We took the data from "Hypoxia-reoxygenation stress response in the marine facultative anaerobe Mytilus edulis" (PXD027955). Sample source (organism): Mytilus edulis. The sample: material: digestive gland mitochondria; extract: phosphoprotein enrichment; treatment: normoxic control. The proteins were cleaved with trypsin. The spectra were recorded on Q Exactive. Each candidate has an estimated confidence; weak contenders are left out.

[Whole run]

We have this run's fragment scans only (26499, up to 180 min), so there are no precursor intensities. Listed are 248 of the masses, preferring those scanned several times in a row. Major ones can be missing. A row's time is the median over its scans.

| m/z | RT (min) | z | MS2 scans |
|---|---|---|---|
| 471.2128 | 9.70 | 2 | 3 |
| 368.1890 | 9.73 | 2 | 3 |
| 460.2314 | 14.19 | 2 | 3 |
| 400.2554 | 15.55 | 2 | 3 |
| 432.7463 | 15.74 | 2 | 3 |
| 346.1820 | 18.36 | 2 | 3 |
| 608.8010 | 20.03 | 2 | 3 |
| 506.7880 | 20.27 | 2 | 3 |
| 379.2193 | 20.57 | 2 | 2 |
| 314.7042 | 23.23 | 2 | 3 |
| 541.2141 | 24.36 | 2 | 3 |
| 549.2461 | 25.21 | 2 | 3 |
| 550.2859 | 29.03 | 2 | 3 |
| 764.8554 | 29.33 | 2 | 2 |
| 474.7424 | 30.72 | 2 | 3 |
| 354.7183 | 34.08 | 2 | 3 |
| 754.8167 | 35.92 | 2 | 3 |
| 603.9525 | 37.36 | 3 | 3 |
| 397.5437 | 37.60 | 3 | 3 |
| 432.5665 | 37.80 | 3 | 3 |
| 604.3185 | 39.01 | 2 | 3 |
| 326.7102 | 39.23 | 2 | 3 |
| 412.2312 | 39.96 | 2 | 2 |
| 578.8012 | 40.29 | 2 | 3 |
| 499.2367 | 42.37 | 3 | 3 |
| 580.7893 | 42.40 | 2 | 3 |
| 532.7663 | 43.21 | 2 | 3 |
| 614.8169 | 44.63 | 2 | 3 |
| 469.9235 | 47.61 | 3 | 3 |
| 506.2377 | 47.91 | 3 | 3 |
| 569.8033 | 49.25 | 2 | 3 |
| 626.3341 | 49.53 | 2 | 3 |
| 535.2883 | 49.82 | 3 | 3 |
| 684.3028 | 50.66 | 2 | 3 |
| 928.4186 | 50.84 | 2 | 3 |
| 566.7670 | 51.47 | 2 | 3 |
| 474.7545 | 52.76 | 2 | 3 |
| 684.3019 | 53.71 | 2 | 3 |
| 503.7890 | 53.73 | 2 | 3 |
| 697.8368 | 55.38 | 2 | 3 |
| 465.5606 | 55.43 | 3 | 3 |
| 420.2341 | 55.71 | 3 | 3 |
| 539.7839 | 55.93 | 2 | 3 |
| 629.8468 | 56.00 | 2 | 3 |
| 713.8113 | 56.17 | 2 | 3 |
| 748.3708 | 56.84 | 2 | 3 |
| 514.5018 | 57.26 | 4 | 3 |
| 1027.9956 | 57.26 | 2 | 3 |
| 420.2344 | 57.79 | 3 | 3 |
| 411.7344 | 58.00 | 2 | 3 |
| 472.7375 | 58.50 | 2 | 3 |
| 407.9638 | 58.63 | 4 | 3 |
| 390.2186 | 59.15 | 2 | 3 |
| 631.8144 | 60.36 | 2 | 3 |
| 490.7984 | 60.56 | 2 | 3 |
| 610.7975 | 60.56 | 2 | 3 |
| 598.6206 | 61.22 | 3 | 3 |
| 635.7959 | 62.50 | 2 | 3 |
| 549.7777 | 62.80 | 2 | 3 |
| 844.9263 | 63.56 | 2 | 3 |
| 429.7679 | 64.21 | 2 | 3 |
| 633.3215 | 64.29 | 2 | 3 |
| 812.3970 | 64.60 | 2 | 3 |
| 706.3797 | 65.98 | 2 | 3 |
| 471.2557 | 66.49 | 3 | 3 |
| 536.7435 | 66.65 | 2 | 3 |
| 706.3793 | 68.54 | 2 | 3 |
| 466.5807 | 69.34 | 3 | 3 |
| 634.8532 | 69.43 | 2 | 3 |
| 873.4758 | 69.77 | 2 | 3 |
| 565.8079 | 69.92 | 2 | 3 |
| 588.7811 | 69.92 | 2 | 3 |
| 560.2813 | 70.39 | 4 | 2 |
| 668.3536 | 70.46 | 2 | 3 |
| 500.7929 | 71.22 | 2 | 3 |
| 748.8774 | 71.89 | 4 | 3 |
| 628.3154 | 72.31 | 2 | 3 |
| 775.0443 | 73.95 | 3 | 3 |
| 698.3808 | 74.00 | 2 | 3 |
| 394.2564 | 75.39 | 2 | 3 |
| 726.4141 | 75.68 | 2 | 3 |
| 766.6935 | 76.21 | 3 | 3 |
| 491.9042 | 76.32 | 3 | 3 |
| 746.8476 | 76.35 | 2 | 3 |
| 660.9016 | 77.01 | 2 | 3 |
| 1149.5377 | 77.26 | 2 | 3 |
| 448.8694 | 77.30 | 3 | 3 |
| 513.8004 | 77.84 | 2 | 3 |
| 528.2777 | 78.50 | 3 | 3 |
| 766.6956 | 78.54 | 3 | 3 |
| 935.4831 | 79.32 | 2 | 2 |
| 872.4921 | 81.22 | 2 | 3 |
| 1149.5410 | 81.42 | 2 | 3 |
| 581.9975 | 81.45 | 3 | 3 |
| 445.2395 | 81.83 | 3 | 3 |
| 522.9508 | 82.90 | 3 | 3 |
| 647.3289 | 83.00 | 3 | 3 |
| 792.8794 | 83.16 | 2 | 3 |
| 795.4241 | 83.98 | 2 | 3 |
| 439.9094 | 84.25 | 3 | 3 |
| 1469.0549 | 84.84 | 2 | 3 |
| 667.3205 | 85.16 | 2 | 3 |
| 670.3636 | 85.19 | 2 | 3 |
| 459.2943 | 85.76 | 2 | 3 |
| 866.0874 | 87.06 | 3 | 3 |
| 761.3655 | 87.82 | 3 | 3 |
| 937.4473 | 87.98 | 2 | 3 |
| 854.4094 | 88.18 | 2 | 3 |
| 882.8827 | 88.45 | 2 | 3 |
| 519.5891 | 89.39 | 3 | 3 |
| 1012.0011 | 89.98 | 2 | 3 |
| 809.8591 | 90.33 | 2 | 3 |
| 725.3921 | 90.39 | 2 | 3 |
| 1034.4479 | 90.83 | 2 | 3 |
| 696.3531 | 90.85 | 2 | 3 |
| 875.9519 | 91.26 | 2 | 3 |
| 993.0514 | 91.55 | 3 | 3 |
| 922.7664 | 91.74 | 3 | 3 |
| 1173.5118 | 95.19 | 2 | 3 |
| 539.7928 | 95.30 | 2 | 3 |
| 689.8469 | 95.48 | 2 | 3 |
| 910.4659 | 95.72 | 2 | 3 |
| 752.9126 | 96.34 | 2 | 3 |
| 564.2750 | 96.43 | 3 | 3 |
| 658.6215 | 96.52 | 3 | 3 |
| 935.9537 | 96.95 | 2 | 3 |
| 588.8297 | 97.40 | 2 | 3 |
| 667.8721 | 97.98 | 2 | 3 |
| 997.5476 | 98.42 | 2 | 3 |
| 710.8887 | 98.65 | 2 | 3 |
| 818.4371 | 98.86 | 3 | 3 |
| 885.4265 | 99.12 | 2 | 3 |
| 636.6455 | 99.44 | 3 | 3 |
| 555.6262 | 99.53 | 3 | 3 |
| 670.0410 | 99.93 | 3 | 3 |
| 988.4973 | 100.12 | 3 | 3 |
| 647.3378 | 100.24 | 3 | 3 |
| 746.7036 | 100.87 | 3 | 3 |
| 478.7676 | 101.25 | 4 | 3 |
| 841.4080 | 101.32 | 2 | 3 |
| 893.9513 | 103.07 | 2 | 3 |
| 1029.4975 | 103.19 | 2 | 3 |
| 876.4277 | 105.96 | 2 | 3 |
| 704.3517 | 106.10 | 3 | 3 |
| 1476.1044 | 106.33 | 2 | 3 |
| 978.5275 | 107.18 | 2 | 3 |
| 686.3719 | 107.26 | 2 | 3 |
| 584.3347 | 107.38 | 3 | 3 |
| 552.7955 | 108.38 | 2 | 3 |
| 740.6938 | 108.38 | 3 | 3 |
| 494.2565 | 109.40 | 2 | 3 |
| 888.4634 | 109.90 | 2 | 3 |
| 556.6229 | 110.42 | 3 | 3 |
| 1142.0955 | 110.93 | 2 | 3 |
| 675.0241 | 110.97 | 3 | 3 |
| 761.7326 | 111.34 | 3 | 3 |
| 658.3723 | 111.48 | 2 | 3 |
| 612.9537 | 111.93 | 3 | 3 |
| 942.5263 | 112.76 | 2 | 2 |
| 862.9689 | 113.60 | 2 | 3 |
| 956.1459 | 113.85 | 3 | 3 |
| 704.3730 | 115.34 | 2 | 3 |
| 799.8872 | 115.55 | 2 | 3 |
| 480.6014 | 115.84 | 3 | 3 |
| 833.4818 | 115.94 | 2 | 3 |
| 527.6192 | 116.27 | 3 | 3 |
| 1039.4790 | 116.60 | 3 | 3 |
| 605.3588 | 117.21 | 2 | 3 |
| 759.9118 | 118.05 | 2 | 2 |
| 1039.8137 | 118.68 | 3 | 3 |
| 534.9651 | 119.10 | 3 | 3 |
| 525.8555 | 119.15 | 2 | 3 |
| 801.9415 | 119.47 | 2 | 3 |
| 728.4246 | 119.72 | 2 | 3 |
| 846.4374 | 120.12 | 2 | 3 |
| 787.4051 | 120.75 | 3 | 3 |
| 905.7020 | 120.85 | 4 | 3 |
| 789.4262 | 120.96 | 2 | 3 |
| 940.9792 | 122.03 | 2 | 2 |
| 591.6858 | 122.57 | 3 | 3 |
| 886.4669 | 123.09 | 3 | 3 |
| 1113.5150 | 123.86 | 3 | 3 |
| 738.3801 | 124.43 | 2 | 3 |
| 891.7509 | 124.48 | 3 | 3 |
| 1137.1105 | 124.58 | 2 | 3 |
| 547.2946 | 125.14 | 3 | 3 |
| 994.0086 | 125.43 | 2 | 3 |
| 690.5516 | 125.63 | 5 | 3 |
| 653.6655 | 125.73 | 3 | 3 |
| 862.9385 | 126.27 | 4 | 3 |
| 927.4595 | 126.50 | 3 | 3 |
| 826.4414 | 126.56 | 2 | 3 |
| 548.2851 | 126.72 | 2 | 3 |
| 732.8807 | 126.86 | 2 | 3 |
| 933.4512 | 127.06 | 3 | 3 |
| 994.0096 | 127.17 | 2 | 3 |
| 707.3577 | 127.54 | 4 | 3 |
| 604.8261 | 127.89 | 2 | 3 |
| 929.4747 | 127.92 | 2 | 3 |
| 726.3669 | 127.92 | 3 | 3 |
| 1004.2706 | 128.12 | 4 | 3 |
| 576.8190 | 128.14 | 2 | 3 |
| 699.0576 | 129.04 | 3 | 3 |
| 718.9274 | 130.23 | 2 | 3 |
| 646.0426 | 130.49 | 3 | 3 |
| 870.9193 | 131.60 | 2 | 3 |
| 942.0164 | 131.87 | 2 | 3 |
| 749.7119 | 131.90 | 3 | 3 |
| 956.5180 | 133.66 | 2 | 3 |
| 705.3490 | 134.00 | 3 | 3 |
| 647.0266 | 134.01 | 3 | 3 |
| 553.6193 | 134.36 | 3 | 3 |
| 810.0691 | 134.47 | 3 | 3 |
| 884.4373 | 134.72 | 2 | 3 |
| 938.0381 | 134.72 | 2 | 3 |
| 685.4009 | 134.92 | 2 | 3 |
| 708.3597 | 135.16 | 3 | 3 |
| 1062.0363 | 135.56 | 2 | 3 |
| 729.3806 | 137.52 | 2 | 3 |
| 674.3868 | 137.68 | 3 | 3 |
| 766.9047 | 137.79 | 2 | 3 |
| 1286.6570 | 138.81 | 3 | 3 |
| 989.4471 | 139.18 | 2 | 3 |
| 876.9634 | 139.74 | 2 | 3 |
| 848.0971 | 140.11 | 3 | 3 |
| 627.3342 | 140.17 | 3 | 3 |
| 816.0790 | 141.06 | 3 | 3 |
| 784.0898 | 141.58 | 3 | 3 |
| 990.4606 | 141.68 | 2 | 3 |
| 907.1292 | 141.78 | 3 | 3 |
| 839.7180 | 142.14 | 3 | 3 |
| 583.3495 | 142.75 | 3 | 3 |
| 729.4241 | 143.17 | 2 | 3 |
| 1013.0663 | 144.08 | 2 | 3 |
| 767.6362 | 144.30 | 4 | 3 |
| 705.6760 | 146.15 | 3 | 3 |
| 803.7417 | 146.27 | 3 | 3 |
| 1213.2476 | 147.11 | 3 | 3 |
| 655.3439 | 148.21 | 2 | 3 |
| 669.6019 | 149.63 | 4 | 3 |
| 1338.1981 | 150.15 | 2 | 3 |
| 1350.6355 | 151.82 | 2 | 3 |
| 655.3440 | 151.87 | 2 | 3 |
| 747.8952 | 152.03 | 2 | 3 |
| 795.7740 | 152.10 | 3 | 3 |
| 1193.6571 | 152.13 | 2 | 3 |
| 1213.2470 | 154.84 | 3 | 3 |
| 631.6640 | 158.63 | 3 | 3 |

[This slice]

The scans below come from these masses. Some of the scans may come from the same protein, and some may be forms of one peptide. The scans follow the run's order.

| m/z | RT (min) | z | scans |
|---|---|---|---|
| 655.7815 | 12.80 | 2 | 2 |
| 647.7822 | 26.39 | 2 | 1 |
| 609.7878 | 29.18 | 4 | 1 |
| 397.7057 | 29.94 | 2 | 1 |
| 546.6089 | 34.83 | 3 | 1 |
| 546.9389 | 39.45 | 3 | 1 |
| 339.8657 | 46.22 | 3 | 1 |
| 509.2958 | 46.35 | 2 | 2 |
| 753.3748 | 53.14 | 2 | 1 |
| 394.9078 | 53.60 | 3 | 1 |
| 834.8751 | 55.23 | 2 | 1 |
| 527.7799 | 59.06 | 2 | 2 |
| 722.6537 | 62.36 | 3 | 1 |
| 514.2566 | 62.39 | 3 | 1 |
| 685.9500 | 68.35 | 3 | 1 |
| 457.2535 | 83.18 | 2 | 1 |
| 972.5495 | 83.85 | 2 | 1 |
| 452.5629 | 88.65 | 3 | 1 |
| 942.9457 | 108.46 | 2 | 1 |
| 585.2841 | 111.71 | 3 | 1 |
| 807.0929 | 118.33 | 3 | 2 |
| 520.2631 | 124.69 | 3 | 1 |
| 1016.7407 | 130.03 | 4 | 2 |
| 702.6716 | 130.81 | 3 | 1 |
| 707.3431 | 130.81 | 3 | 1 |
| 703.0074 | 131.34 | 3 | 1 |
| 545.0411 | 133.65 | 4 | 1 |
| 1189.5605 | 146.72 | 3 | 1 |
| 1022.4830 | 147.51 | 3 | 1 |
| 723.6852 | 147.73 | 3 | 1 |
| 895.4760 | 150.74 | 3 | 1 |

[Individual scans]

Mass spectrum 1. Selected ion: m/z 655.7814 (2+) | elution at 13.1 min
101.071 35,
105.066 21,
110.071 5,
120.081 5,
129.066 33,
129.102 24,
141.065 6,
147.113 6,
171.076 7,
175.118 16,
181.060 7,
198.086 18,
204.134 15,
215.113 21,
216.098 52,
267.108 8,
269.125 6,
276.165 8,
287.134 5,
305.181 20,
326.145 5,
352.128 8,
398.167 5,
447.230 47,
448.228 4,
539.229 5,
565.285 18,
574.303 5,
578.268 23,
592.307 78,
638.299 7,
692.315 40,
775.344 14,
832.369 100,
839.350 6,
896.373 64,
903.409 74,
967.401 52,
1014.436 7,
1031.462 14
Likeliest peptide: GASQAGM[Oxidation]NMGNTR
Estimated confidence: 99%
Source protein: Transgelin (MEDL_38636, A0A8S3T4M4)
Matched peaks:
y1: 175.12
y2: 276.17
y4: 447.23
y5: 578.27
y6: 692.32
y7: 839.35
y8: 896.37
y9: 967.40
b2: 129.07
b3: 216.10
y7-CH4SO: 775.34
y8-CH4SO: 832.37
y9-CH4SO: 903.41
y10-CH4SO: 1031.46
y10-H2O 2+: 539.23
b3-H2O: 198.09
b4-H2O: 326.15
b5-NH3: 398.17
a2: 101.07
int. ASQ-H2O: 269.13
int. ASQ: 287.13

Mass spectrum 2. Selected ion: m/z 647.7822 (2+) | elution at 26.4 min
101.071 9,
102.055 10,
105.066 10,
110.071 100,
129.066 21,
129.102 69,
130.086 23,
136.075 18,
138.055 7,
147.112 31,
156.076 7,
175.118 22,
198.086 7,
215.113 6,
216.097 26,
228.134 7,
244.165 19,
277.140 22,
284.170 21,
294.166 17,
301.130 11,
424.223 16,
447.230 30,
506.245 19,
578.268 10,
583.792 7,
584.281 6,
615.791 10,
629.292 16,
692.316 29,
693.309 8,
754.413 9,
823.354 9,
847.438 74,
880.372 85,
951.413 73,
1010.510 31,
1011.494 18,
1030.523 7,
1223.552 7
Compared with scan 1, the neutral mass is about 16.00 Da lighter. Shared peaks include that scan's b2, b3, y1, y4, y5 and y6. Moved by the same mass: scan 1's y7 to 823.35, y8 to 880.37, y9 to 951.41.
Likeliest peptide: GASQAGMNMGNTR
Estimated confidence: 99%
Source protein: Transgelin (MEDL_38636, A0A8S3T4M4)
Matched peaks:
y1: 175.12
y4: 447.23
y5: 578.27
y6: 692.32
y7: 823.35
y8: 880.37
y9: 951.41
b2: 129.07
b3: 216.10
b3-H2O: 198.09
a2: 101.07

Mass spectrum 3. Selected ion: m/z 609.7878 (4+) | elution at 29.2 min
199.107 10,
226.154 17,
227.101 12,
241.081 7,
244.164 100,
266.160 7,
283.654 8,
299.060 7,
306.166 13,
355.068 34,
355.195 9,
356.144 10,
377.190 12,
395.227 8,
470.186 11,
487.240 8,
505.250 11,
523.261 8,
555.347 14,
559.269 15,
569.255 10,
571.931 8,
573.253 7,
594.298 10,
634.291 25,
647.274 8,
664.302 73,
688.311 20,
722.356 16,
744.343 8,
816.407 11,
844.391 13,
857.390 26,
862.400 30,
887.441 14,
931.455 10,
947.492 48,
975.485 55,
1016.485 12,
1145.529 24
Likeliest peptide: HKQEAQPEENVEEAKEGEEPK via the M+1 peak
Estimated confidence: 99%
Source protein: Glucosidase II subunit alpha (MEDL_10364, A0A8S3QER1)
Matched peaks:
y2: 244.16
y5: 559.27
y6: 688.31
y7: 816.41
y8: 887.44
y9: 1016.49
y10: 1145.53
y13 2+: 744.34
y15 2+: 857.39
y15 3+: 571.93
b2: 266.16
b4: 523.26
b5: 594.30
b6: 722.36
y2-H2O: 226.15
y3-H2O: 355.20
b3-NH3: 377.19
b4-H2O: 505.25
int. PE-CO: 199.11
int. PE: 227.10
int. PEE: 356.14
int. PEEN: 470.19
int. PEENV: 569.26

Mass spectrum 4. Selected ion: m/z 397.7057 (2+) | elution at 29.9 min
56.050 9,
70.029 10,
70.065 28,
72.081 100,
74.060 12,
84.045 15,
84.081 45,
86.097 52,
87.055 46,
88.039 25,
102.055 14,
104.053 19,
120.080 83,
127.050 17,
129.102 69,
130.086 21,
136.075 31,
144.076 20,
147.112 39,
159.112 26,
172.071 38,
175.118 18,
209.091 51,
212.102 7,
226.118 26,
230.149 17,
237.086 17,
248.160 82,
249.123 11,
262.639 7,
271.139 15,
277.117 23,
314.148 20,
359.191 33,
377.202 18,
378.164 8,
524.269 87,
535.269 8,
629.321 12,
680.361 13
Likeliest peptide: NGVFETK
Estimated confidence: 99%
Source protein: Glucosidase II subunit alpha (MEDL_10364, A0A8S3QER1)
Matched peaks:
y1: 147.11
y2: 248.16
y3: 377.20
y4: 524.27
y4 2+: 262.64
y6: 680.36
b2: 172.07
b3: 271.14
y1-H2O: 129.10
y1-NH3: 130.09
y2-H2O: 230.15
y3-H2O: 359.19
a1: 87.06
a2: 144.08
int. FE-CO: 249.12
int. FE: 277.12
int. FET: 378.16
imm. V: 72.08
imm. T: 74.06
imm. E-H2O: 84.05
imm. K-NH3: 84.08
imm. E: 102.06
imm. F: 120.08

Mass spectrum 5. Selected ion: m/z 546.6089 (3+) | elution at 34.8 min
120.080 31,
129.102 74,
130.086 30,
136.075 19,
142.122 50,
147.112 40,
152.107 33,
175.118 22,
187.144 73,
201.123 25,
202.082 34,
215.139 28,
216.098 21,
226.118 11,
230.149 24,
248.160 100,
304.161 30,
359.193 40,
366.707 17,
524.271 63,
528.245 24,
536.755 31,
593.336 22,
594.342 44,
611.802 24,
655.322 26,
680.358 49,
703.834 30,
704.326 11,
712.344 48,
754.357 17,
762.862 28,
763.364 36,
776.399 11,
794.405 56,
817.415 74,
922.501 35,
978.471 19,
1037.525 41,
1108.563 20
Against scan 4, the neutral mass is about 843.41 Da heavier. Shared peaks include that scan's y1, y2, y4 and y6.
Likeliest peptide: LTNSNADKNGVFETK
Estimated confidence: 99%
Source protein: Glucosidase II subunit alpha (MEDL_10364, A0A8S3QER1)
Matched peaks:
y1: 147.11
y2: 248.16
y4: 524.27
y6: 680.36
y7: 794.41
y8: 922.50
y9: 1037.53
y10: 1108.56
y11 2+: 611.80
y12 2+: 655.32
y13 2+: 712.34
y14 2+: 762.86
b2: 215.14
y1-H2O: 129.10
y1-NH3: 130.09
y2-H2O: 230.15
y3-H2O: 359.19
y7-H2O: 776.40
y13-NH3 2+: 703.83
y14-NH3 2+: 754.36
a2: 187.14
int. NS: 202.08
int. TN: 216.10
imm. F: 120.08
y14 2+ 13C: 763.36

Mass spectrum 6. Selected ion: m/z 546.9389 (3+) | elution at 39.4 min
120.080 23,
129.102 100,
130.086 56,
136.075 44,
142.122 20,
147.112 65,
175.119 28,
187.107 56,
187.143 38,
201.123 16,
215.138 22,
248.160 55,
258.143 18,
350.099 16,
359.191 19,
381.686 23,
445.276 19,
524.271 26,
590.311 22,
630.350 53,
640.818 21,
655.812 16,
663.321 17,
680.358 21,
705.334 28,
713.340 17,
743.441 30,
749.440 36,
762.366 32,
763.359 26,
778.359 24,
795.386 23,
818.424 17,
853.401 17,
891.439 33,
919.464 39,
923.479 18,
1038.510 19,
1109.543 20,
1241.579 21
Relative to scan 5, this peptide measures about 0.99 Da heavier. Shared peaks include scan 5's b2, y1, y2, y4 and y6. Shifted by that mass, divided by the ion's charge: scan 5's y7 to 795.39, y8 to 923.48, y9 to 1038.51, y10 to 1109.54, y12 2+ to 655.81.
Likeliest peptide: LTNSNADKN[Deamidated]GVFETK
Estimated confidence: 99%
Source protein: Glucosidase II subunit alpha (MEDL_10364, A0A8S3QER1)
Matched peaks:
y1: 147.11
y2: 248.16
y4: 524.27
y6: 680.36
y7: 795.39
y8: 923.48
y9: 1038.51
y10: 1109.54
y12 2+: 655.81
y14 2+: 763.36
b2: 215.14
y1-H2O: 129.10
y1-NH3: 130.09
y3-H2O: 359.19
y7-NH3: 778.36
a2: 187.14
imm. F: 120.08

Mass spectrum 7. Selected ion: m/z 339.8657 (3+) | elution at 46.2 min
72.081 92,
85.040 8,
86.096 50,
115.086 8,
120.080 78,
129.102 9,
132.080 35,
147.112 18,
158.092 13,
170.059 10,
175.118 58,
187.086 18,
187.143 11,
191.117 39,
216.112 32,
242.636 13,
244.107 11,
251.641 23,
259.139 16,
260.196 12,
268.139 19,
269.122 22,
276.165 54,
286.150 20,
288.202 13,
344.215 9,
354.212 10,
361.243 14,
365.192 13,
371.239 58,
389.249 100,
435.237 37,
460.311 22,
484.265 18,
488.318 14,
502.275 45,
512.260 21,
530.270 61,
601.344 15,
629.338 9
Likeliest peptide: ERPFVLTR
Estimated confidence: 99%
Source protein: Glucosidase II subunit alpha (MEDL_10364, A0A8S3QER1)
Matched peaks:
y1: 175.12
y2: 276.17
y3: 389.25
y4: 488.32
b2: 286.15
b4: 530.27
b5: 629.34
y1-NH3: 158.09
y2-NH3: 259.14
y3-H2O: 371.24
b2-H2O: 268.14
b2-NH3: 269.12
b3-H2O: 365.19
b4-H2O: 512.26
a4: 502.28
a5: 601.34
imm. V: 72.08
imm. L/I: 86.10
imm. F: 120.08

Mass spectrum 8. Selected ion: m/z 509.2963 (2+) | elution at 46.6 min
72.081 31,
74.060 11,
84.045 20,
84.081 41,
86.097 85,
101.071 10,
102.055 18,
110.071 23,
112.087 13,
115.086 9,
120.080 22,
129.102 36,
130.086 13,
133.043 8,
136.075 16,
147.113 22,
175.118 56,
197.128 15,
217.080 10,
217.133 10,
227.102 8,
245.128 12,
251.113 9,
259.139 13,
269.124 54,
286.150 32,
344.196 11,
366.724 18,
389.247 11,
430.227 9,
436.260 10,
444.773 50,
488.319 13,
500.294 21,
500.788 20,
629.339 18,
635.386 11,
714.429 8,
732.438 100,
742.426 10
The same neutral mass as scan 7, at another charge and at about the same time. Shared peaks include scan 7's b2, b5, y1, y3 and y4.
Likeliest peptide: ERPFVLTR
Estimated confidence: 99%
Source protein: Glucosidase II subunit alpha (MEDL_10364, A0A8S3QER1)
Matched peaks:
y1: 175.12
y3: 389.25
y4: 488.32
y5: 635.39
y6: 732.44
y6 2+: 366.72
y7 2+: 444.77
b2: 286.15
b5: 629.34
b6: 742.43
y2-NH3: 259.14
y6-H2O: 714.43
y7-NH3 2+: 436.26
b2-NH3: 269.12
a1: 102.06
precursor-H2O 2+: 500.29
int. PF-CO: 217.13
int. PF: 245.13
int. PFV: 344.20
imm. V: 72.08
imm. T: 74.06
imm. E-H2O: 84.05
imm. L/I: 86.10
imm. R-NH3: 112.09
imm. F: 120.08

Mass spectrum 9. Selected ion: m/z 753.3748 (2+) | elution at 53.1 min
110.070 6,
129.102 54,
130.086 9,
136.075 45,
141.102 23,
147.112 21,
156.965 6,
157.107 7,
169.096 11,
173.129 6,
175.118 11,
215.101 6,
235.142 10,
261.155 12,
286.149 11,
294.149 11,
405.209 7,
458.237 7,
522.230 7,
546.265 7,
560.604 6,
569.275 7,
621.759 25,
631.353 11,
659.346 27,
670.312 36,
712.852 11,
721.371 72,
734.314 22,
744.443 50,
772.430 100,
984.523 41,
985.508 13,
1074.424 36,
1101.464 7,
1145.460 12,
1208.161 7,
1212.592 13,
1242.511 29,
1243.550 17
Likeliest peptide: REPYLLPDNNM[Oxidation]K
Estimated confidence: 99%
Source protein: Glucosidase II subunit alpha (MEDL_10364, A0A8S3QER1)
Matched peaks:
y1: 147.11
y2: 294.15
y4: 522.23
y6: 734.31
b2: 286.15
b4: 546.27
b5: 659.35
b6: 772.43
b10: 1212.59
y1-H2O: 129.10
y1-NH3: 130.09
y6-CH4SO: 670.31
a5: 631.35
precursor-CH4SO 2+: 721.37
imm. Y: 136.08

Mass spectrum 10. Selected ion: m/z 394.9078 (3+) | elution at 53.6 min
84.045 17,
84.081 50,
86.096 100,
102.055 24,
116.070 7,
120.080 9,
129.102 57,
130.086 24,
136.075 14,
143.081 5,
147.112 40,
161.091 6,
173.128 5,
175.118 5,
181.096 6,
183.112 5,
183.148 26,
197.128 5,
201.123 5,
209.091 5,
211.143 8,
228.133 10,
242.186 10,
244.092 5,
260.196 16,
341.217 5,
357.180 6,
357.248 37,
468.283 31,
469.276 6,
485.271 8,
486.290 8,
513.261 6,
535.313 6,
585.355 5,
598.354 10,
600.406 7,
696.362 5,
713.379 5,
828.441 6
Likeliest peptide: IKINEVEPIK
Estimated confidence: 99%
Source protein: Glucosidase II subunit alpha (MEDL_10364, A0A8S3QER1)
Matched peaks:
y1: 147.11
y2: 260.20
y3: 357.25
y4: 486.29
y5: 585.36
y7: 828.44
y9 2+: 535.31
b2: 242.19
b5: 598.35
y1-H2O: 129.10
y1-NH3: 130.09
y4-H2O: 468.28
int. PI-CO: 183.15
int. PI: 211.14
int. IN: 228.13
int. NE: 244.09
int. KINE: 485.27
imm. E-H2O: 84.05
imm. K-NH3: 84.08
imm. L/I: 86.10
imm. E: 102.06

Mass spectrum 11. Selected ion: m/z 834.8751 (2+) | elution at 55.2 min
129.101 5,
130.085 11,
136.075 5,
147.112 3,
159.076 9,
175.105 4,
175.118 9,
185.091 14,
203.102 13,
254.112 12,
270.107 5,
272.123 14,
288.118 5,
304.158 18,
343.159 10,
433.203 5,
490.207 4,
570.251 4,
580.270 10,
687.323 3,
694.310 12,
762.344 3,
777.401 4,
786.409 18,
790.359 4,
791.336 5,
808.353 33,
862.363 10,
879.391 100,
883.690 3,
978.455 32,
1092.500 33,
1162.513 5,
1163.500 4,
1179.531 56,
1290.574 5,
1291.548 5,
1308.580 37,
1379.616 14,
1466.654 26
Likeliest peptide: TTSAESNVANNFEER
Estimated confidence: 99%
Source protein: SLC39A13 (MEDL_54122, A0A8S3U804)
Matched peaks:
y1: 175.12
y2: 304.16
y3: 433.20
y4: 580.27
y5: 694.31
y6: 808.35
y7: 879.39
y8: 978.46
y9: 1092.50
y10: 1179.53
y11: 1308.58
y12: 1379.62
y13: 1466.65
b2: 203.10
b5: 490.21
b8: 790.36
y6-NH3: 791.34
y7-NH3: 862.36
y10-NH3: 1162.51
y11-H2O: 1290.57
y11-NH3: 1291.55
b2-H2O: 185.09
b3-H2O: 272.12
b4-H2O: 343.16
a2: 175.11
int. SA: 159.08
int. SAE-H2O: 270.11
int. SAE: 288.12

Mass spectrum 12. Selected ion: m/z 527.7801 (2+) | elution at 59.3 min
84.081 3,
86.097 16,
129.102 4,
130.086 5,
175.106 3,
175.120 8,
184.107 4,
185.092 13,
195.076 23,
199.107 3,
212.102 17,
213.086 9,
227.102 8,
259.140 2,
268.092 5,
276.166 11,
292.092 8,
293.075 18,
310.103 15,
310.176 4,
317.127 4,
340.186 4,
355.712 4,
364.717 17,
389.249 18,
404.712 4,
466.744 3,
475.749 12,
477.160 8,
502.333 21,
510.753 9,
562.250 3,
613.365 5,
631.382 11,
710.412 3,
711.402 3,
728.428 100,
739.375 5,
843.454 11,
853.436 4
Likeliest peptide: NPDPELLTR
Estimated confidence: 99%
Source protein: Glucosidase II subunit alpha (MEDL_10364, A0A8S3QER1)
Matched peaks:
y1: 175.12
y2: 276.17
y3: 389.25
y4: 502.33
y6: 728.43
y6 2+: 364.72
y7: 843.45
b2: 212.10
y2-NH3: 259.14
y5-H2O: 613.37
y6-H2O: 710.41
y6-NH3: 711.40
y6-H2O 2+: 355.71
b2-NH3: 195.08
b3-NH3: 310.10
a2: 184.11
int. PD-CO: 185.09
int. PE-CO: 199.11
int. PD: 213.09
int. PE: 227.10
int. PEL: 340.19
imm. L/I: 86.10

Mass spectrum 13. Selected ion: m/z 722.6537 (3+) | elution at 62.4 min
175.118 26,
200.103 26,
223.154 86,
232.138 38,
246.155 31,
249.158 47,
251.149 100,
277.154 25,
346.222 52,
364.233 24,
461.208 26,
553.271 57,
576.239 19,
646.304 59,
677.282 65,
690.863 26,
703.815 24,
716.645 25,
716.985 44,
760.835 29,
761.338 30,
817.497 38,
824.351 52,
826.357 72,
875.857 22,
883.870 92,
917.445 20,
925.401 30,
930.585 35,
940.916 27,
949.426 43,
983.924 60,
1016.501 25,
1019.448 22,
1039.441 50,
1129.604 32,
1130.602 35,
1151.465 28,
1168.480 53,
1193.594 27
Likeliest peptide: QASLDMNDADRPYGEQEAR
Estimated confidence: 99%
Source protein: UBE2Q (MEDL_34767, A0A8S3SRH1)
Matched peaks:
y1: 175.12
y2: 246.16
y8: 949.43
y9 2+: 553.27
y11 2+: 646.30
y12 2+: 703.82
y13 2+: 760.84
y14 2+: 826.36
y15 2+: 883.87
y17 2+: 983.92
y18 2+: 1019.45
b2: 200.10
precursor-H2O 3+: 716.65
precursor-NH3 3+: 716.99
y13 2+ 13C: 761.34

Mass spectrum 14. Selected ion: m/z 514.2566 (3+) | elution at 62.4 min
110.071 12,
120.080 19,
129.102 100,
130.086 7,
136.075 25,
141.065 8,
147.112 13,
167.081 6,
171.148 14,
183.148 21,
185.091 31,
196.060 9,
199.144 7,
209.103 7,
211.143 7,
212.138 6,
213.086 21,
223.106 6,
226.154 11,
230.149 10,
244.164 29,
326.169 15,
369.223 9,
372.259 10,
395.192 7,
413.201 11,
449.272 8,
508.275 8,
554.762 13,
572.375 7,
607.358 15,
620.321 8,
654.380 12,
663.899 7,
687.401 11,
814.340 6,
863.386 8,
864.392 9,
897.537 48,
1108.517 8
Likeliest peptide: VVAYPFEDHNPPR
Estimated confidence: 90%
Source protein: Phosphatidylinositol 3,4,5-trisphosphate 3-phosphatase and dual-specificity protein phosphatase PTEN (MEDL_31416, A0A8S3SBM2)
Matched peaks:
y3: 369.22
y5: 620.32
y7: 864.39
y9: 1108.52
y9 2+: 554.76
b2: 199.14
a2: 171.15
imm. H: 110.07
imm. F: 120.08
imm. Y: 136.08

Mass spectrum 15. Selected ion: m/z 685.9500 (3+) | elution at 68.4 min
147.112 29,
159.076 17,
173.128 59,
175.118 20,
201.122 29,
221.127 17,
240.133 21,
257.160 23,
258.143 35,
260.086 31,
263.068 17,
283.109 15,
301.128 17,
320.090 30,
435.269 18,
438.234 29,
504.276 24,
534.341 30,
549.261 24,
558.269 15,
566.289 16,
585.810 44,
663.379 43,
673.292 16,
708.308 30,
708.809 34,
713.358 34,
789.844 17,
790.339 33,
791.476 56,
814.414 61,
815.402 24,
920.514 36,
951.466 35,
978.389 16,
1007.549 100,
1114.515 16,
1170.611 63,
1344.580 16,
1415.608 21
Likeliest peptide: ASGDM[Oxidation]YADDYHTFQYQK
Estimated confidence: 99%
Source protein: Glucosidase II subunit alpha (MEDL_10364, A0A8S3QER1)
Matched peaks:
y1: 147.11
y3: 438.23
y4: 566.29
y5: 713.36
y6: 814.41
y7: 951.47
y8: 1114.52
y10: 1344.58
y11: 1415.61
y11 2+: 708.31
y12 2+: 789.84
b2: 159.08
y2-H2O: 257.16
y2-NH3: 258.14
y4-NH3: 549.26
int. SGD: 260.09
int. GDM[Oxidation]: 320.09
y11 2+ 13C: 708.81

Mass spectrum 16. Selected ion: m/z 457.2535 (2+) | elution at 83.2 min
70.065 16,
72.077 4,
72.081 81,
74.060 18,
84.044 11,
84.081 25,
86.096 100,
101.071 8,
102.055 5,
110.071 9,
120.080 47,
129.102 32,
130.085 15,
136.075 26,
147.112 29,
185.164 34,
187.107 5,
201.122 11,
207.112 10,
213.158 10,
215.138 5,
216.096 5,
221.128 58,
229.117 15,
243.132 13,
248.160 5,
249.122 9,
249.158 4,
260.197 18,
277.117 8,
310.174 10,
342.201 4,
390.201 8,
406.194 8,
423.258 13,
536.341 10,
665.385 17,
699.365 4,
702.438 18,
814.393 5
Likeliest peptide: TFEIYLK
Estimated confidence: 85%
Other candidates: TFELYLK (prob. 10%)
I/L variants: identical fragment masses.
Source protein: dolichyl-diphosphooligosaccharide--protein glycotransferase (MEDL_23348, A0A8S3RIK5)
Matched peaks (first sequence):
y1: 147.11
y2: 260.20
y3: 423.26
y4: 536.34
y5: 665.39
b2: 249.12
y1-H2O: 129.10
y1-NH3: 130.09
a1: 74.06
a2: 221.13
int. EI-CO: 215.14
int. EI: 243.13
int. FE: 277.12
int. FEI: 390.20
int. EIY: 406.19
imm. E-H2O: 84.04
imm. K-NH3: 84.08
imm. L/I: 86.10
imm. E: 102.06
imm. F: 120.08
imm. Y: 136.08

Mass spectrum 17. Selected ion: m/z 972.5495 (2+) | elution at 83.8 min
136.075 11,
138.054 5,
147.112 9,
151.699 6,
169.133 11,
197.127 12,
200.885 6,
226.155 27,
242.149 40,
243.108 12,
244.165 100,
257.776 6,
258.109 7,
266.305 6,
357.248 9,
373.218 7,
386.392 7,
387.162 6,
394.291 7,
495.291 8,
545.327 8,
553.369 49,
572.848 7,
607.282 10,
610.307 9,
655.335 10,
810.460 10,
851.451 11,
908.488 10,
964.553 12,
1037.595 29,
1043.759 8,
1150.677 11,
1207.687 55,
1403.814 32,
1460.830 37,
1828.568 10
Likeliest peptide: IQNQGPVGLQVQEPVIPK
Estimated confidence: 99%
Source protein: Uncharacterized protein (MEDL_8037, A0A8S3Q7S3)
Matched peaks:
y1: 147.11
y2: 244.17
y3: 357.25
y5: 553.37
y7: 810.46
y9: 1037.60
y10: 1150.68
y13: 1403.81
y14: 1460.83
b2: 242.15
y2-H2O: 226.16
int. PV-CO: 169.13
int. PV: 197.13
int. QN: 243.11
int. QE: 258.11
int. PVGLQ: 495.29

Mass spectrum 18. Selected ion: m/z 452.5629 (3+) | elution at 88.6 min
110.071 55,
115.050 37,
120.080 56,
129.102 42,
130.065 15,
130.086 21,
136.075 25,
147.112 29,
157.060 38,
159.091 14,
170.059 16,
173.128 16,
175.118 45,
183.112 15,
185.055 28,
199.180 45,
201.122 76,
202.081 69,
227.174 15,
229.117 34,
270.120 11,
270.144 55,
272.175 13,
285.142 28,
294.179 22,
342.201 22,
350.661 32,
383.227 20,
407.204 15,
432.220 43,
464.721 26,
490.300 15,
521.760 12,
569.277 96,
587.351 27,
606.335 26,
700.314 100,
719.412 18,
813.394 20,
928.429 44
Likeliest peptide: SNLLDIMHQER
Estimated confidence: 99%
Source protein: VMP1 (MEDL_18461, A0A8S3RAM0)
Matched peaks:
y1: 175.12
y3: 432.22
y4: 569.28
y4 2+: 285.14
y5: 700.31
y5 2+: 350.66
y6: 813.39
y6 2+: 407.20
y7: 928.43
y7 2+: 464.72
b2: 202.08
b2-NH3: 185.06
int. LL-CO: 199.18
int. LD-CO: 201.12
int. LL: 227.17
int. LD: 229.12
int. LLD: 342.20
imm. H: 110.07

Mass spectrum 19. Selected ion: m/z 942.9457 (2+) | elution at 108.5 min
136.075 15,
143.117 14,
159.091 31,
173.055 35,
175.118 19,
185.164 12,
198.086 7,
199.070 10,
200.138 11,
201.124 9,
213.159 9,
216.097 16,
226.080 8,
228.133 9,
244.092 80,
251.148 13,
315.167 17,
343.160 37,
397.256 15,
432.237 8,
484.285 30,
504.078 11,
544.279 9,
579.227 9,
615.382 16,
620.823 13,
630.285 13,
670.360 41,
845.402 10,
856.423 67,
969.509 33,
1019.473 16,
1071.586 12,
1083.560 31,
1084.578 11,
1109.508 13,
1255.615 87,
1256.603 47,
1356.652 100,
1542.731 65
Likeliest peptide: N[Deamidated]GAVWTGDNIGEWSHLK
Estimated confidence: 95%
Source protein: Glucosidase II subunit alpha (MEDL_10364, A0A8S3QER1)
Matched peaks:
y3: 397.26
y4: 484.29
y5: 670.36
y7: 856.42
y8: 969.51
y9: 1083.56
y11: 1255.62
y12: 1356.65
y13: 1542.73
b2: 173.06
b3: 244.09
b4: 343.16
b6: 630.29
b3-H2O: 226.08
a3: 216.10
a4: 315.17
int. NI-CO: 200.14
int. NI: 228.13
int. HL: 251.15
imm. W: 159.09

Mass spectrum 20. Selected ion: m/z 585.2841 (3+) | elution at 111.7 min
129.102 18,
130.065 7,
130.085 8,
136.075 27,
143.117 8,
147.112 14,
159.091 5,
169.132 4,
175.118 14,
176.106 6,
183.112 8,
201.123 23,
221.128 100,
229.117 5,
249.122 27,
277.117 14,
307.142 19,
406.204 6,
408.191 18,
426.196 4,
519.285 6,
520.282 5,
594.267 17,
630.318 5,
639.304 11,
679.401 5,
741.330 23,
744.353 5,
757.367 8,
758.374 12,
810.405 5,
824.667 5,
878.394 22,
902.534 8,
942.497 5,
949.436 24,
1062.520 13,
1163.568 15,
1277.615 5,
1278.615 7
Likeliest peptide: TFEVNTLAHFWTC[Carbamidomethyl]K
Estimated confidence: 99%
Source protein: Uncharacterized protein (MEDL_32230, A0A8S3SCU9)
Matched peaks:
y1: 147.11
y2: 307.14
y3: 408.19
y4: 594.27
y5: 741.33
y6: 878.39
y7: 949.44
y8: 1062.52
y9: 1163.57
y10: 1277.62
y10 2+: 639.30
b2: 249.12
y1-H2O: 129.10
y1-NH3: 130.09
y12-H2O 2+: 744.35
a2: 221.13
int. EV-CO: 201.12
int. EV: 229.12
int. FE: 277.12
imm. W: 159.09
y10 13C: 1278.62

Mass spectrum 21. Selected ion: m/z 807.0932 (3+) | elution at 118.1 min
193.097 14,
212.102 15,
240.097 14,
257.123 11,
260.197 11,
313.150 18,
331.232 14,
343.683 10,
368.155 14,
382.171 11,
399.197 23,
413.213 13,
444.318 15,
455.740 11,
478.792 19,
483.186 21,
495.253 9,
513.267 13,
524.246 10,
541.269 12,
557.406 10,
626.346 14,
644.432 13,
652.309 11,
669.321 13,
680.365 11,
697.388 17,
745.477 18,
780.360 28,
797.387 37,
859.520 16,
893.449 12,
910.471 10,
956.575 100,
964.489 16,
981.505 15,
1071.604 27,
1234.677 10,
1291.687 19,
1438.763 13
Likeliest peptide: IGNQQQQLAFGYDPNTSLLAIK
Estimated confidence: 99%
Source protein: Glucosidase II subunit alpha (MEDL_10364, A0A8S3QER1)
Matched peaks:
y2: 260.20
y3: 331.23
y4: 444.32
y5: 557.41
y6: 644.43
y7: 745.48
y8: 859.52
y9: 956.58
y9 2+: 478.79
y10: 1071.60
y11: 1234.68
y12: 1291.69
y13: 1438.76
b4: 413.21
b5: 541.27
b6: 669.32
b7: 797.39
b8: 910.47
b9: 981.51
b5-NH3: 524.25
b6-NH3: 652.31
b7-NH3: 780.36
b8-NH3: 893.45
b9-NH3: 964.49
int. PN: 212.10
int. QQ: 257.12
int. PNT: 313.15
int. FGYD: 483.19
int. PNTSL: 513.27
int. PNTSLL: 626.35

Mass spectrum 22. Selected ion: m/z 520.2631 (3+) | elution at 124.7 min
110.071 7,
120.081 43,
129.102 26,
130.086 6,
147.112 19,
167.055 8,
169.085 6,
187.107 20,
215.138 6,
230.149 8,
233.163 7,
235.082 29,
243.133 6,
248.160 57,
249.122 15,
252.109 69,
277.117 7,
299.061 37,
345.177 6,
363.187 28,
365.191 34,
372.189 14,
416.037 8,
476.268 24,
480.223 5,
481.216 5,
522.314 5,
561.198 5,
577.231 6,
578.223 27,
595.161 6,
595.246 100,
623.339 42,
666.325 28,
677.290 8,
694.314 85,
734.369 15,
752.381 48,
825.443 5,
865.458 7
Likeliest peptide: NHIDDVIEFLDTK
Estimated confidence: 99%
Source protein: Phosphatidylinositol 3,4,5-trisphosphate 3-phosphatase and dual-specificity protein phosphatase PTEN (MEDL_31416, A0A8S3SBM2)
Matched peaks:
y1: 147.11
y2: 248.16
y3: 363.19
y4: 476.27
y5: 623.34
y6: 752.38
y7: 865.46
b2: 252.11
b3: 365.19
b4: 480.22
b5: 595.25
b6: 694.31
y1-H2O: 129.10
y1-NH3: 130.09
y2-H2O: 230.15
y3-H2O: 345.18
y6-H2O: 734.37
b2-NH3: 235.08
b5-H2O: 577.23
b5-NH3: 578.22
b6-NH3: 677.29
int. IE-CO: 215.14
int. IE: 243.13
int. EF-CO: 249.12
int. EF: 277.12
imm. H: 110.07
imm. F: 120.08

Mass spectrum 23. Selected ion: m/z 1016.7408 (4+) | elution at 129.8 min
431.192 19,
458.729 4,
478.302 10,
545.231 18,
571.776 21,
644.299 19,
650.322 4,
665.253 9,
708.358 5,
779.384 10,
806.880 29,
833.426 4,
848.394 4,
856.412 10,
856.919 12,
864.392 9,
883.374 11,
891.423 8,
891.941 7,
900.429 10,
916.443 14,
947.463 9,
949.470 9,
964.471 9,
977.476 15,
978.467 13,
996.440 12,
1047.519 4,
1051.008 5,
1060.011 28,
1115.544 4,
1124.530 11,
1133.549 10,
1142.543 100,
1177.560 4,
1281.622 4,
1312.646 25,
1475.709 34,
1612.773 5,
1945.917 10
Likeliest peptide: SFTDSKPHGPSSVGLDVSFPGFENVYGIPEHADDFALK
Estimated confidence: 90%
Source protein: Glucosidase II subunit alpha (MEDL_10364, A0A8S3QER1)
Matched peaks:
y4: 478.30
y6: 708.36
y7: 779.38
y8: 916.44
y8 2+: 458.73
y10: 1142.54
y10 2+: 571.78
y12: 1312.65
y13: 1475.71
y19 2+: 1060.01
y20 2+: 1133.55
b8: 900.43
b16: 1612.77
b16 2+: 806.88
b17 2+: 856.41
b19: 1945.92
y10-H2O: 1124.53
y19-H2O 2+: 1051.01
b18-NH3 2+: 891.42
b19-H2O 2+: 964.47
b22-NH3 2+: 1115.54
int. PGFE: 431.19
int. PGFEN: 545.23
int. PGFENV: 644.30
int. PEHADD: 665.25
b17 2+ 13C: 856.92

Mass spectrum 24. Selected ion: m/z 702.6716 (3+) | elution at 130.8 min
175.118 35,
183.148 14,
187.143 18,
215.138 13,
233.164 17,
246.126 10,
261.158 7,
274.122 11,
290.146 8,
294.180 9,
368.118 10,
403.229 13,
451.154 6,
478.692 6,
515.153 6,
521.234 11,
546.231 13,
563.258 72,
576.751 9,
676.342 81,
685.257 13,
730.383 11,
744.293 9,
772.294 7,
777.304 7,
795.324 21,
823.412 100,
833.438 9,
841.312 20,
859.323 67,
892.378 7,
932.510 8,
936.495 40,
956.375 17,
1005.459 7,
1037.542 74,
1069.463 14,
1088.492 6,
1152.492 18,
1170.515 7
Likeliest peptide: SSGLM[Oxidation]HDDPITLFIC[Carbamidomethyl]LDR
Estimated confidence: 99%
Source protein: Glucosidase II subunit alpha (MEDL_10364, A0A8S3QER1)
Matched peaks:
y1: 175.12
y2: 290.15
y3: 403.23
y4: 563.26
y5: 676.34
y6: 823.41
y7: 936.50
y8: 1037.54
b7: 744.29
b8: 859.32
b9: 956.38
b9 2+: 478.69
b10: 1069.46
b11: 1170.52
y4-NH3: 546.23
b8-CH4SO: 795.32
b8-H2O: 841.31
b9-CH4SO: 892.38
b10-CH4SO: 1005.46
b11-H2O: 1152.49
b11-H2O 2+: 576.75
int. IT-CO: 187.14
int. IT: 215.14
int. LF-CO: 233.16
int. IC[Carbamidomethyl]-CO: 246.13
int. LF: 261.16
int. IC[Carbamidomethyl]: 274.12
int. HDD: 368.12
int. M[Oxidation]HDD: 515.15

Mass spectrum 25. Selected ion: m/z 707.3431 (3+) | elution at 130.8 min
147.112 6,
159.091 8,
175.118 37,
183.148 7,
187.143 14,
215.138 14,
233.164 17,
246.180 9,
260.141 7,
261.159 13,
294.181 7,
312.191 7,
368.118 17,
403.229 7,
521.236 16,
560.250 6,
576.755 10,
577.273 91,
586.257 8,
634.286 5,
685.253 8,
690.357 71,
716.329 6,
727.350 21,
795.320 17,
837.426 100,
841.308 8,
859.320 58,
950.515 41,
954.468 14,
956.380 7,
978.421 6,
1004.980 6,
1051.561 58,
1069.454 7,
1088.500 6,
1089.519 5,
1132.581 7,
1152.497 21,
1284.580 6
Against scan 24, the neutral mass is about 14.01 Da heavier. Recurring here: scan 24's b8, b9, b10, y1 and y3. Shifted by that mass: scan 24's y4 to 577.27, y5 to 690.36, y6 to 837.43, y7 to 950.52, y8 to 1051.56.
Likeliest peptide: SSGLM[Oxidation]HDDPITLFIC[Propionamide]LDR
Estimated confidence: 90%
Source protein: Glucosidase II subunit alpha (MEDL_10364, A0A8S3QER1)
Matched peaks:
y1: 175.12
y3: 403.23
y4: 577.27
y5: 690.36
y6: 837.43
y7: 950.52
y8: 1051.56
b8: 859.32
b9: 956.38
b10: 1069.45
y4-NH3: 560.25
b8-CH4SO: 795.32
b8-H2O: 841.31
b11-H2O: 1152.50
b11-H2O 2+: 576.76
int. IT-CO: 187.14
int. IT: 215.14
int. LF-CO: 233.16
int. LF: 261.16
int. PIT-H2O: 294.18
int. PIT: 312.19
int. HDD: 368.12

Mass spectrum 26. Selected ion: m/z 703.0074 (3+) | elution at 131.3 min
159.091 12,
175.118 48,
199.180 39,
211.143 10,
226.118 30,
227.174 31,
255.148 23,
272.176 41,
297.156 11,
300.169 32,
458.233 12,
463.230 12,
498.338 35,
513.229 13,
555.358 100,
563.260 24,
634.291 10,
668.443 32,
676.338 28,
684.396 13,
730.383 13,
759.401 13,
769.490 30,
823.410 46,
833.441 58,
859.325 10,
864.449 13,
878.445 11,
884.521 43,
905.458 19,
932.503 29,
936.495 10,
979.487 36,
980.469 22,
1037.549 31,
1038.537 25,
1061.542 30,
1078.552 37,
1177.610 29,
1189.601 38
Likeliest peptide: SSGLM[Oxidation]HDDPITLFIC[Carbamidomethyl]LDR via the M+1 peak
Estimated confidence: 90%
Source protein: Glucosidase II subunit alpha (MEDL_10364, A0A8S3QER1)
Matched peaks:
y1: 175.12
y4: 563.26
y5: 676.34
y6: 823.41
y7: 936.50
y8: 1037.55
b8: 859.33

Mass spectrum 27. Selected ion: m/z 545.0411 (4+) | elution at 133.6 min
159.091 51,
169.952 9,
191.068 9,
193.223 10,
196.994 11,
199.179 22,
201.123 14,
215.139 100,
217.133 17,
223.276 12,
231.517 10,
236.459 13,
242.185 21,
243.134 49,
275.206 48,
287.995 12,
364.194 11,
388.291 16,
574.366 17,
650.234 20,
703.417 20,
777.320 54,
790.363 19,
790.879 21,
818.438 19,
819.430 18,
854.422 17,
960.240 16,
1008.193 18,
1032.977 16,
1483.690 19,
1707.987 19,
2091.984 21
Likeliest peptide: LELIKPFC[Carbamidomethyl]EDLDEWLKK via the M+1 peak
Estimated confidence: 99%
Source protein: Phosphatidylinositol 3,4,5-trisphosphate 3-phosphatase and dual-specificity protein phosphatase PTEN (MEDL_31416, A0A8S3SBM2)
Matched peaks:
y2: 275.21
y3: 388.29
y4: 574.37
y5: 703.42
y6: 818.44
y12 2+: 790.36
y13 2+: 854.42
b2: 243.13
a2: 215.14
int. IK: 242.19
imm. W: 159.09

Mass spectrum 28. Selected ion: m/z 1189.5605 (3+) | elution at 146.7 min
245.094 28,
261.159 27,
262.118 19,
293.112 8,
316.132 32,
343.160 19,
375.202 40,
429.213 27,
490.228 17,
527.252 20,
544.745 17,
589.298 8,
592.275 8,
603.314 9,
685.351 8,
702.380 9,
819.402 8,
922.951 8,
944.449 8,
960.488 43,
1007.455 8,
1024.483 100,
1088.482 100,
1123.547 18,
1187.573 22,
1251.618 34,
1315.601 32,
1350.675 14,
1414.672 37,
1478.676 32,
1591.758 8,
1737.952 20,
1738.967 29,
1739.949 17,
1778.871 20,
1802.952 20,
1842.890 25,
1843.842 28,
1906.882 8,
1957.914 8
Likeliest peptide: LFNLDVFEYELYNPM[Oxidation]ALYGAVPVM[Dioxidation]MAHNEK
Estimated confidence: 25%
Other candidates: LFNLDVFEYELYNPM[Oxidation]ALYGAVPVMM[Dioxidation]AHNEK (prob. 15%)
Positional isomers that this scan does not fully resolve.
Source protein: Glucosidase II subunit alpha (MEDL_10364, A0A8S3QER1), if the peptide is right
Matched peaks (first sequence):
y4: 527.25
y9: 1088.48
y9 2+: 544.75
y12: 1315.60
y13: 1478.68
y14: 1591.76
y17: 1906.88
b2: 261.16
b3: 375.20
b5: 603.31
b6: 702.38
y17-CH4SO: 1842.89
b6-NH3: 685.35
b8-H2O: 960.49
b9-H2O: 1123.55
b16-H2O: 1957.91
int. PM[Oxidation]: 245.09
int. FN: 262.12
int. EY: 293.11
int. PM[Oxidation]A: 316.13
int. NLD: 343.16
int. PM[Oxidation]AL: 429.21
int. FNLD: 490.23
int. PM[Oxidation]ALY: 592.28

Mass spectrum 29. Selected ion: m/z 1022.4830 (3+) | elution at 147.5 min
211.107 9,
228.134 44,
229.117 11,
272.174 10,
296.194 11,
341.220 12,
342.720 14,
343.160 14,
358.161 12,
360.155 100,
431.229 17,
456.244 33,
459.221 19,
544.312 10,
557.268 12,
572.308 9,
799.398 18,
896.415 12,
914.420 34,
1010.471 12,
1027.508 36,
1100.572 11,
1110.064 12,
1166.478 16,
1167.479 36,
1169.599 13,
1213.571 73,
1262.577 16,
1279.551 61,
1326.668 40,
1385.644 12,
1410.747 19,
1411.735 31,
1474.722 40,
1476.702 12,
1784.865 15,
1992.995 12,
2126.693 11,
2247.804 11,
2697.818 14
Likeliest peptide: NVDANM[Oxidation]DKFDIPFDVIWLDIEHTDGK via the M+2 peak
Estimated confidence: 85%
Source protein: Glucosidase II subunit alpha (MEDL_10364, A0A8S3QER1)
Matched peaks:
y5: 557.27
y7: 799.40
y8: 914.42
y9: 1027.51
y10: 1213.57
y11: 1326.67
y15: 1784.87
b10: 1166.48
b11: 1279.55
y8-H2O: 896.42
y9-NH3: 1010.47
int. DIE: 358.16
int. PFD: 360.16
int. PFDV: 459.22
int. PFDVI: 572.31
b10 13C: 1167.48

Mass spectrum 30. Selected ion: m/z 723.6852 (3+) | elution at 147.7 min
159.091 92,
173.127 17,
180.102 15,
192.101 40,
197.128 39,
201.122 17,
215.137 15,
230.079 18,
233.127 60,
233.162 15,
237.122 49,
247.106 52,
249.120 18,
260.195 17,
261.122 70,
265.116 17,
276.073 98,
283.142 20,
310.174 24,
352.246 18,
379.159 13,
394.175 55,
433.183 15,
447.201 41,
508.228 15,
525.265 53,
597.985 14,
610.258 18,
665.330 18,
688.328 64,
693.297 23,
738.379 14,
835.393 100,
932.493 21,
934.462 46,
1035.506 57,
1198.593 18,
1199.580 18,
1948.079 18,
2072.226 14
Likeliest peptide: YTFLPYWYTVFYNTYK
Estimated confidence: 99%
Source protein: Glucosidase II subunit alpha (MEDL_10364, A0A8S3QER1)
Matched peaks:
y2: 310.17
y5: 688.33
y6: 835.39
y7: 934.46
y8: 1035.51
b2: 265.12
b4: 525.27
b2-H2O: 247.11
b3-H2O: 394.18
a2: 237.12
int. TV-CO: 173.13
int. TV: 201.12
int. PY-CO: 233.13
int. TF: 249.12
int. PY: 261.12
int. YNT: 379.16
int. PYW: 447.20
int. PYWY: 610.26
imm. W: 159.09

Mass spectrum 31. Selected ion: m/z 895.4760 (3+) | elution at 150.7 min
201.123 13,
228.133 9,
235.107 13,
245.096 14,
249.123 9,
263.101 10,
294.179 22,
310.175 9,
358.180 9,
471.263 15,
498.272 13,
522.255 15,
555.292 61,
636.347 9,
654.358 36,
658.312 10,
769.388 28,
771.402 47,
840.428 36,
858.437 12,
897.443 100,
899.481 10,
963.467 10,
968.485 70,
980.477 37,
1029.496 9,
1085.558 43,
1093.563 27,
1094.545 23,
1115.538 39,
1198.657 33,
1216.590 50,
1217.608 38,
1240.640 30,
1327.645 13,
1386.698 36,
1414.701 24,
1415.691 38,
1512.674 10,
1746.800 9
Likeliest peptide: VSNPM[Oxidation]LLSLNLVGITFAGADVGGFFK via the M+1 peak
Estimated confidence: 98%
Source protein: Glucosidase II subunit alpha (MEDL_10364, A0A8S3QER1)
Matched peaks:
y2: 294.18
y4: 498.27
y5: 555.29
y6: 654.36
y7: 769.39
y8: 840.43
y9: 897.44
y10: 968.49
y11: 1115.54
y12: 1216.59
y14: 1386.70
b6: 658.31
b7: 771.40
b8: 858.44
b10: 1085.56
b11: 1198.66
y24-NH3 2+: 1240.64
int. LS: 201.12
int. LN: 228.13
int. PM[Oxidation]: 245.10
int. TF: 249.12
int. PM[Oxidation]L: 358.18
int. PM[Oxidation]LL: 471.26

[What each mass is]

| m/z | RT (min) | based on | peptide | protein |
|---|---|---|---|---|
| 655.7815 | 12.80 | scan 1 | GASQAGM[Oxidation]NMGNTR | Transgelin (A0A8S3T4M4) |
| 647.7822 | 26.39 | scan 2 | GASQAGMNMGNTR | Transgelin (A0A8S3T4M4) |
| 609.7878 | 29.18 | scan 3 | HKQEAQPEENVEEAKEGEEPK via the M+1 peak | Glucosidase II subunit alpha (A0A8S3QER1) |
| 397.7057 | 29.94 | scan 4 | NGVFETK | Glucosidase II subunit alpha (A0A8S3QER1) |
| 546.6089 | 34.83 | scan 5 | LTNSNADKNGVFETK | Glucosidase II subunit alpha (A0A8S3QER1) |
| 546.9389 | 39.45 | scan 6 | LTNSNADKN[Deamidated]GVFETK | Glucosidase II subunit alpha (A0A8S3QER1) |
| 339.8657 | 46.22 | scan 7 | ERPFVLTR | Glucosidase II subunit alpha (A0A8S3QER1) |
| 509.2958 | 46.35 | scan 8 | ERPFVLTR | Glucosidase II subunit alpha (A0A8S3QER1) |
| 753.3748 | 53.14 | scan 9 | REPYLLPDNNM[Oxidation]K | Glucosidase II subunit alpha (A0A8S3QER1) |
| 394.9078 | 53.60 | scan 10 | IKINEVEPIK | Glucosidase II subunit alpha (A0A8S3QER1) |
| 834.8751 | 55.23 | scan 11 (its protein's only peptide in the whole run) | TTSAESNVANNFEER | SLC39A13 (A0A8S3U804) (rests on one peptide) |
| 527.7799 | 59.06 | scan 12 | NPDPELLTR | Glucosidase II subunit alpha (A0A8S3QER1) |
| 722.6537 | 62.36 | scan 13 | QASLDMNDADRPYGEQEAR | UBE2Q (A0A8S3SRH1) |
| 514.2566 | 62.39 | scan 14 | VVAYPFEDHNPPR | Phosphatidylinositol 3,4,5-trisphosphate 3-phosphatase and dual-specificity protein phosphatase PTEN (A0A8S3SBM2) |
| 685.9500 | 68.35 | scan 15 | ASGDM[Oxidation]YADDYHTFQYQK | Glucosidase II subunit alpha (A0A8S3QER1) |
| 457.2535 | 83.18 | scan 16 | TFEIYLK | dolichyl-diphosphooligosaccharide--protein glycotransferase (A0A8S3RIK5) |
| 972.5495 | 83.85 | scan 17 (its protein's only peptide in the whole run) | IQNQGPVGLQVQEPVIPK | Uncharacterized protein (A0A8S3Q7S3) (rests on one peptide) |
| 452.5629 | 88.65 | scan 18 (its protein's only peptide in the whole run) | SNLLDIMHQER | VMP1 (A0A8S3RAM0) (rests on one peptide) |
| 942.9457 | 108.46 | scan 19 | N[Deamidated]GAVWTGDNIGEWSHLK | Glucosidase II subunit alpha (A0A8S3QER1) |
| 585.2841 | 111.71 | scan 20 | TFEVNTLAHFWTC[Carbamidomethyl]K | Uncharacterized protein (A0A8S3SCU9) |
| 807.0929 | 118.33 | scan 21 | IGNQQQQLAFGYDPNTSLLAIK | Glucosidase II subunit alpha (A0A8S3QER1) |
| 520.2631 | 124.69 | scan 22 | NHIDDVIEFLDTK | Phosphatidylinositol 3,4,5-trisphosphate 3-phosphatase and dual-specificity protein phosphatase PTEN (A0A8S3SBM2) |
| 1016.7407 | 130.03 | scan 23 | SFTDSKPHGPSSVGLDVSFPGFENVYGIPEHADDFALK | Glucosidase II subunit alpha (A0A8S3QER1) |
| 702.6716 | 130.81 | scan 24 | SSGLM[Oxidation]HDDPITLFIC[Carbamidomethyl]LDR | Glucosidase II subunit alpha (A0A8S3QER1) |
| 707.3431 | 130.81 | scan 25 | SSGLM[Oxidation]HDDPITLFIC[Propionamide]LDR | Glucosidase II subunit alpha (A0A8S3QER1) |
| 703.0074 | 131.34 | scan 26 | SSGLM[Oxidation]HDDPITLFIC[Carbamidomethyl]LDR via the M+1 peak | Glucosidase II subunit alpha (A0A8S3QER1) |
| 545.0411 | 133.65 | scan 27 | LELIKPFC[Carbamidomethyl]EDLDEWLKK via the M+1 peak | Phosphatidylinositol 3,4,5-trisphosphate 3-phosphatase and dual-specificity protein phosphatase PTEN (A0A8S3SBM2) |
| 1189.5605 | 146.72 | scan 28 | LFNLDVFEYELYNPM[Oxidation]ALYGAVPVM[Dioxidation]MAHNEK (only a guess) | Glucosidase II subunit alpha (A0A8S3QER1), if the peptide is right |
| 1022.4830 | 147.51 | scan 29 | NVDANM[Oxidation]DKFDIPFDVIWLDIEHTDGK via the M+2 peak | Glucosidase II subunit alpha (A0A8S3QER1) |
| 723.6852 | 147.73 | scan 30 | YTFLPYWYTVFYNTYK | Glucosidase II subunit alpha (A0A8S3QER1) |
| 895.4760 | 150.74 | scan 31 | VSNPM[Oxidation]LLSLNLVGITFAGADVGGFFK via the M+1 peak | Glucosidase II subunit alpha (A0A8S3QER1) |

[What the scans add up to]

- Scans 3, 4, 5, 6, 7, 8, 9, 10, 12, 15, 19, 21, 23, 24, 25, 26, 29, 30 and 31: 15 peptides of Glucosidase II subunit alpha (MEDL_10364, A0A8S3QER1). These scans cover residues 94-103, 156-176, 207-244, 382-407, 566-573, 582-633, 655-666, 676-691, 779-796, 800-816, 831-845 and 867-888 of its 903 residues. Scan 28 may belong here too.
- Scans 14, 22 and 27: 3 peptides of Phosphatidylinositol 3,4,5-trisphosphate 3-phosphatase and dual-specificity protein phosphatase PTEN (MEDL_31416, A0A8S3SBM2). These scans cover residues 47-59 and 84-113 of its 464 residues.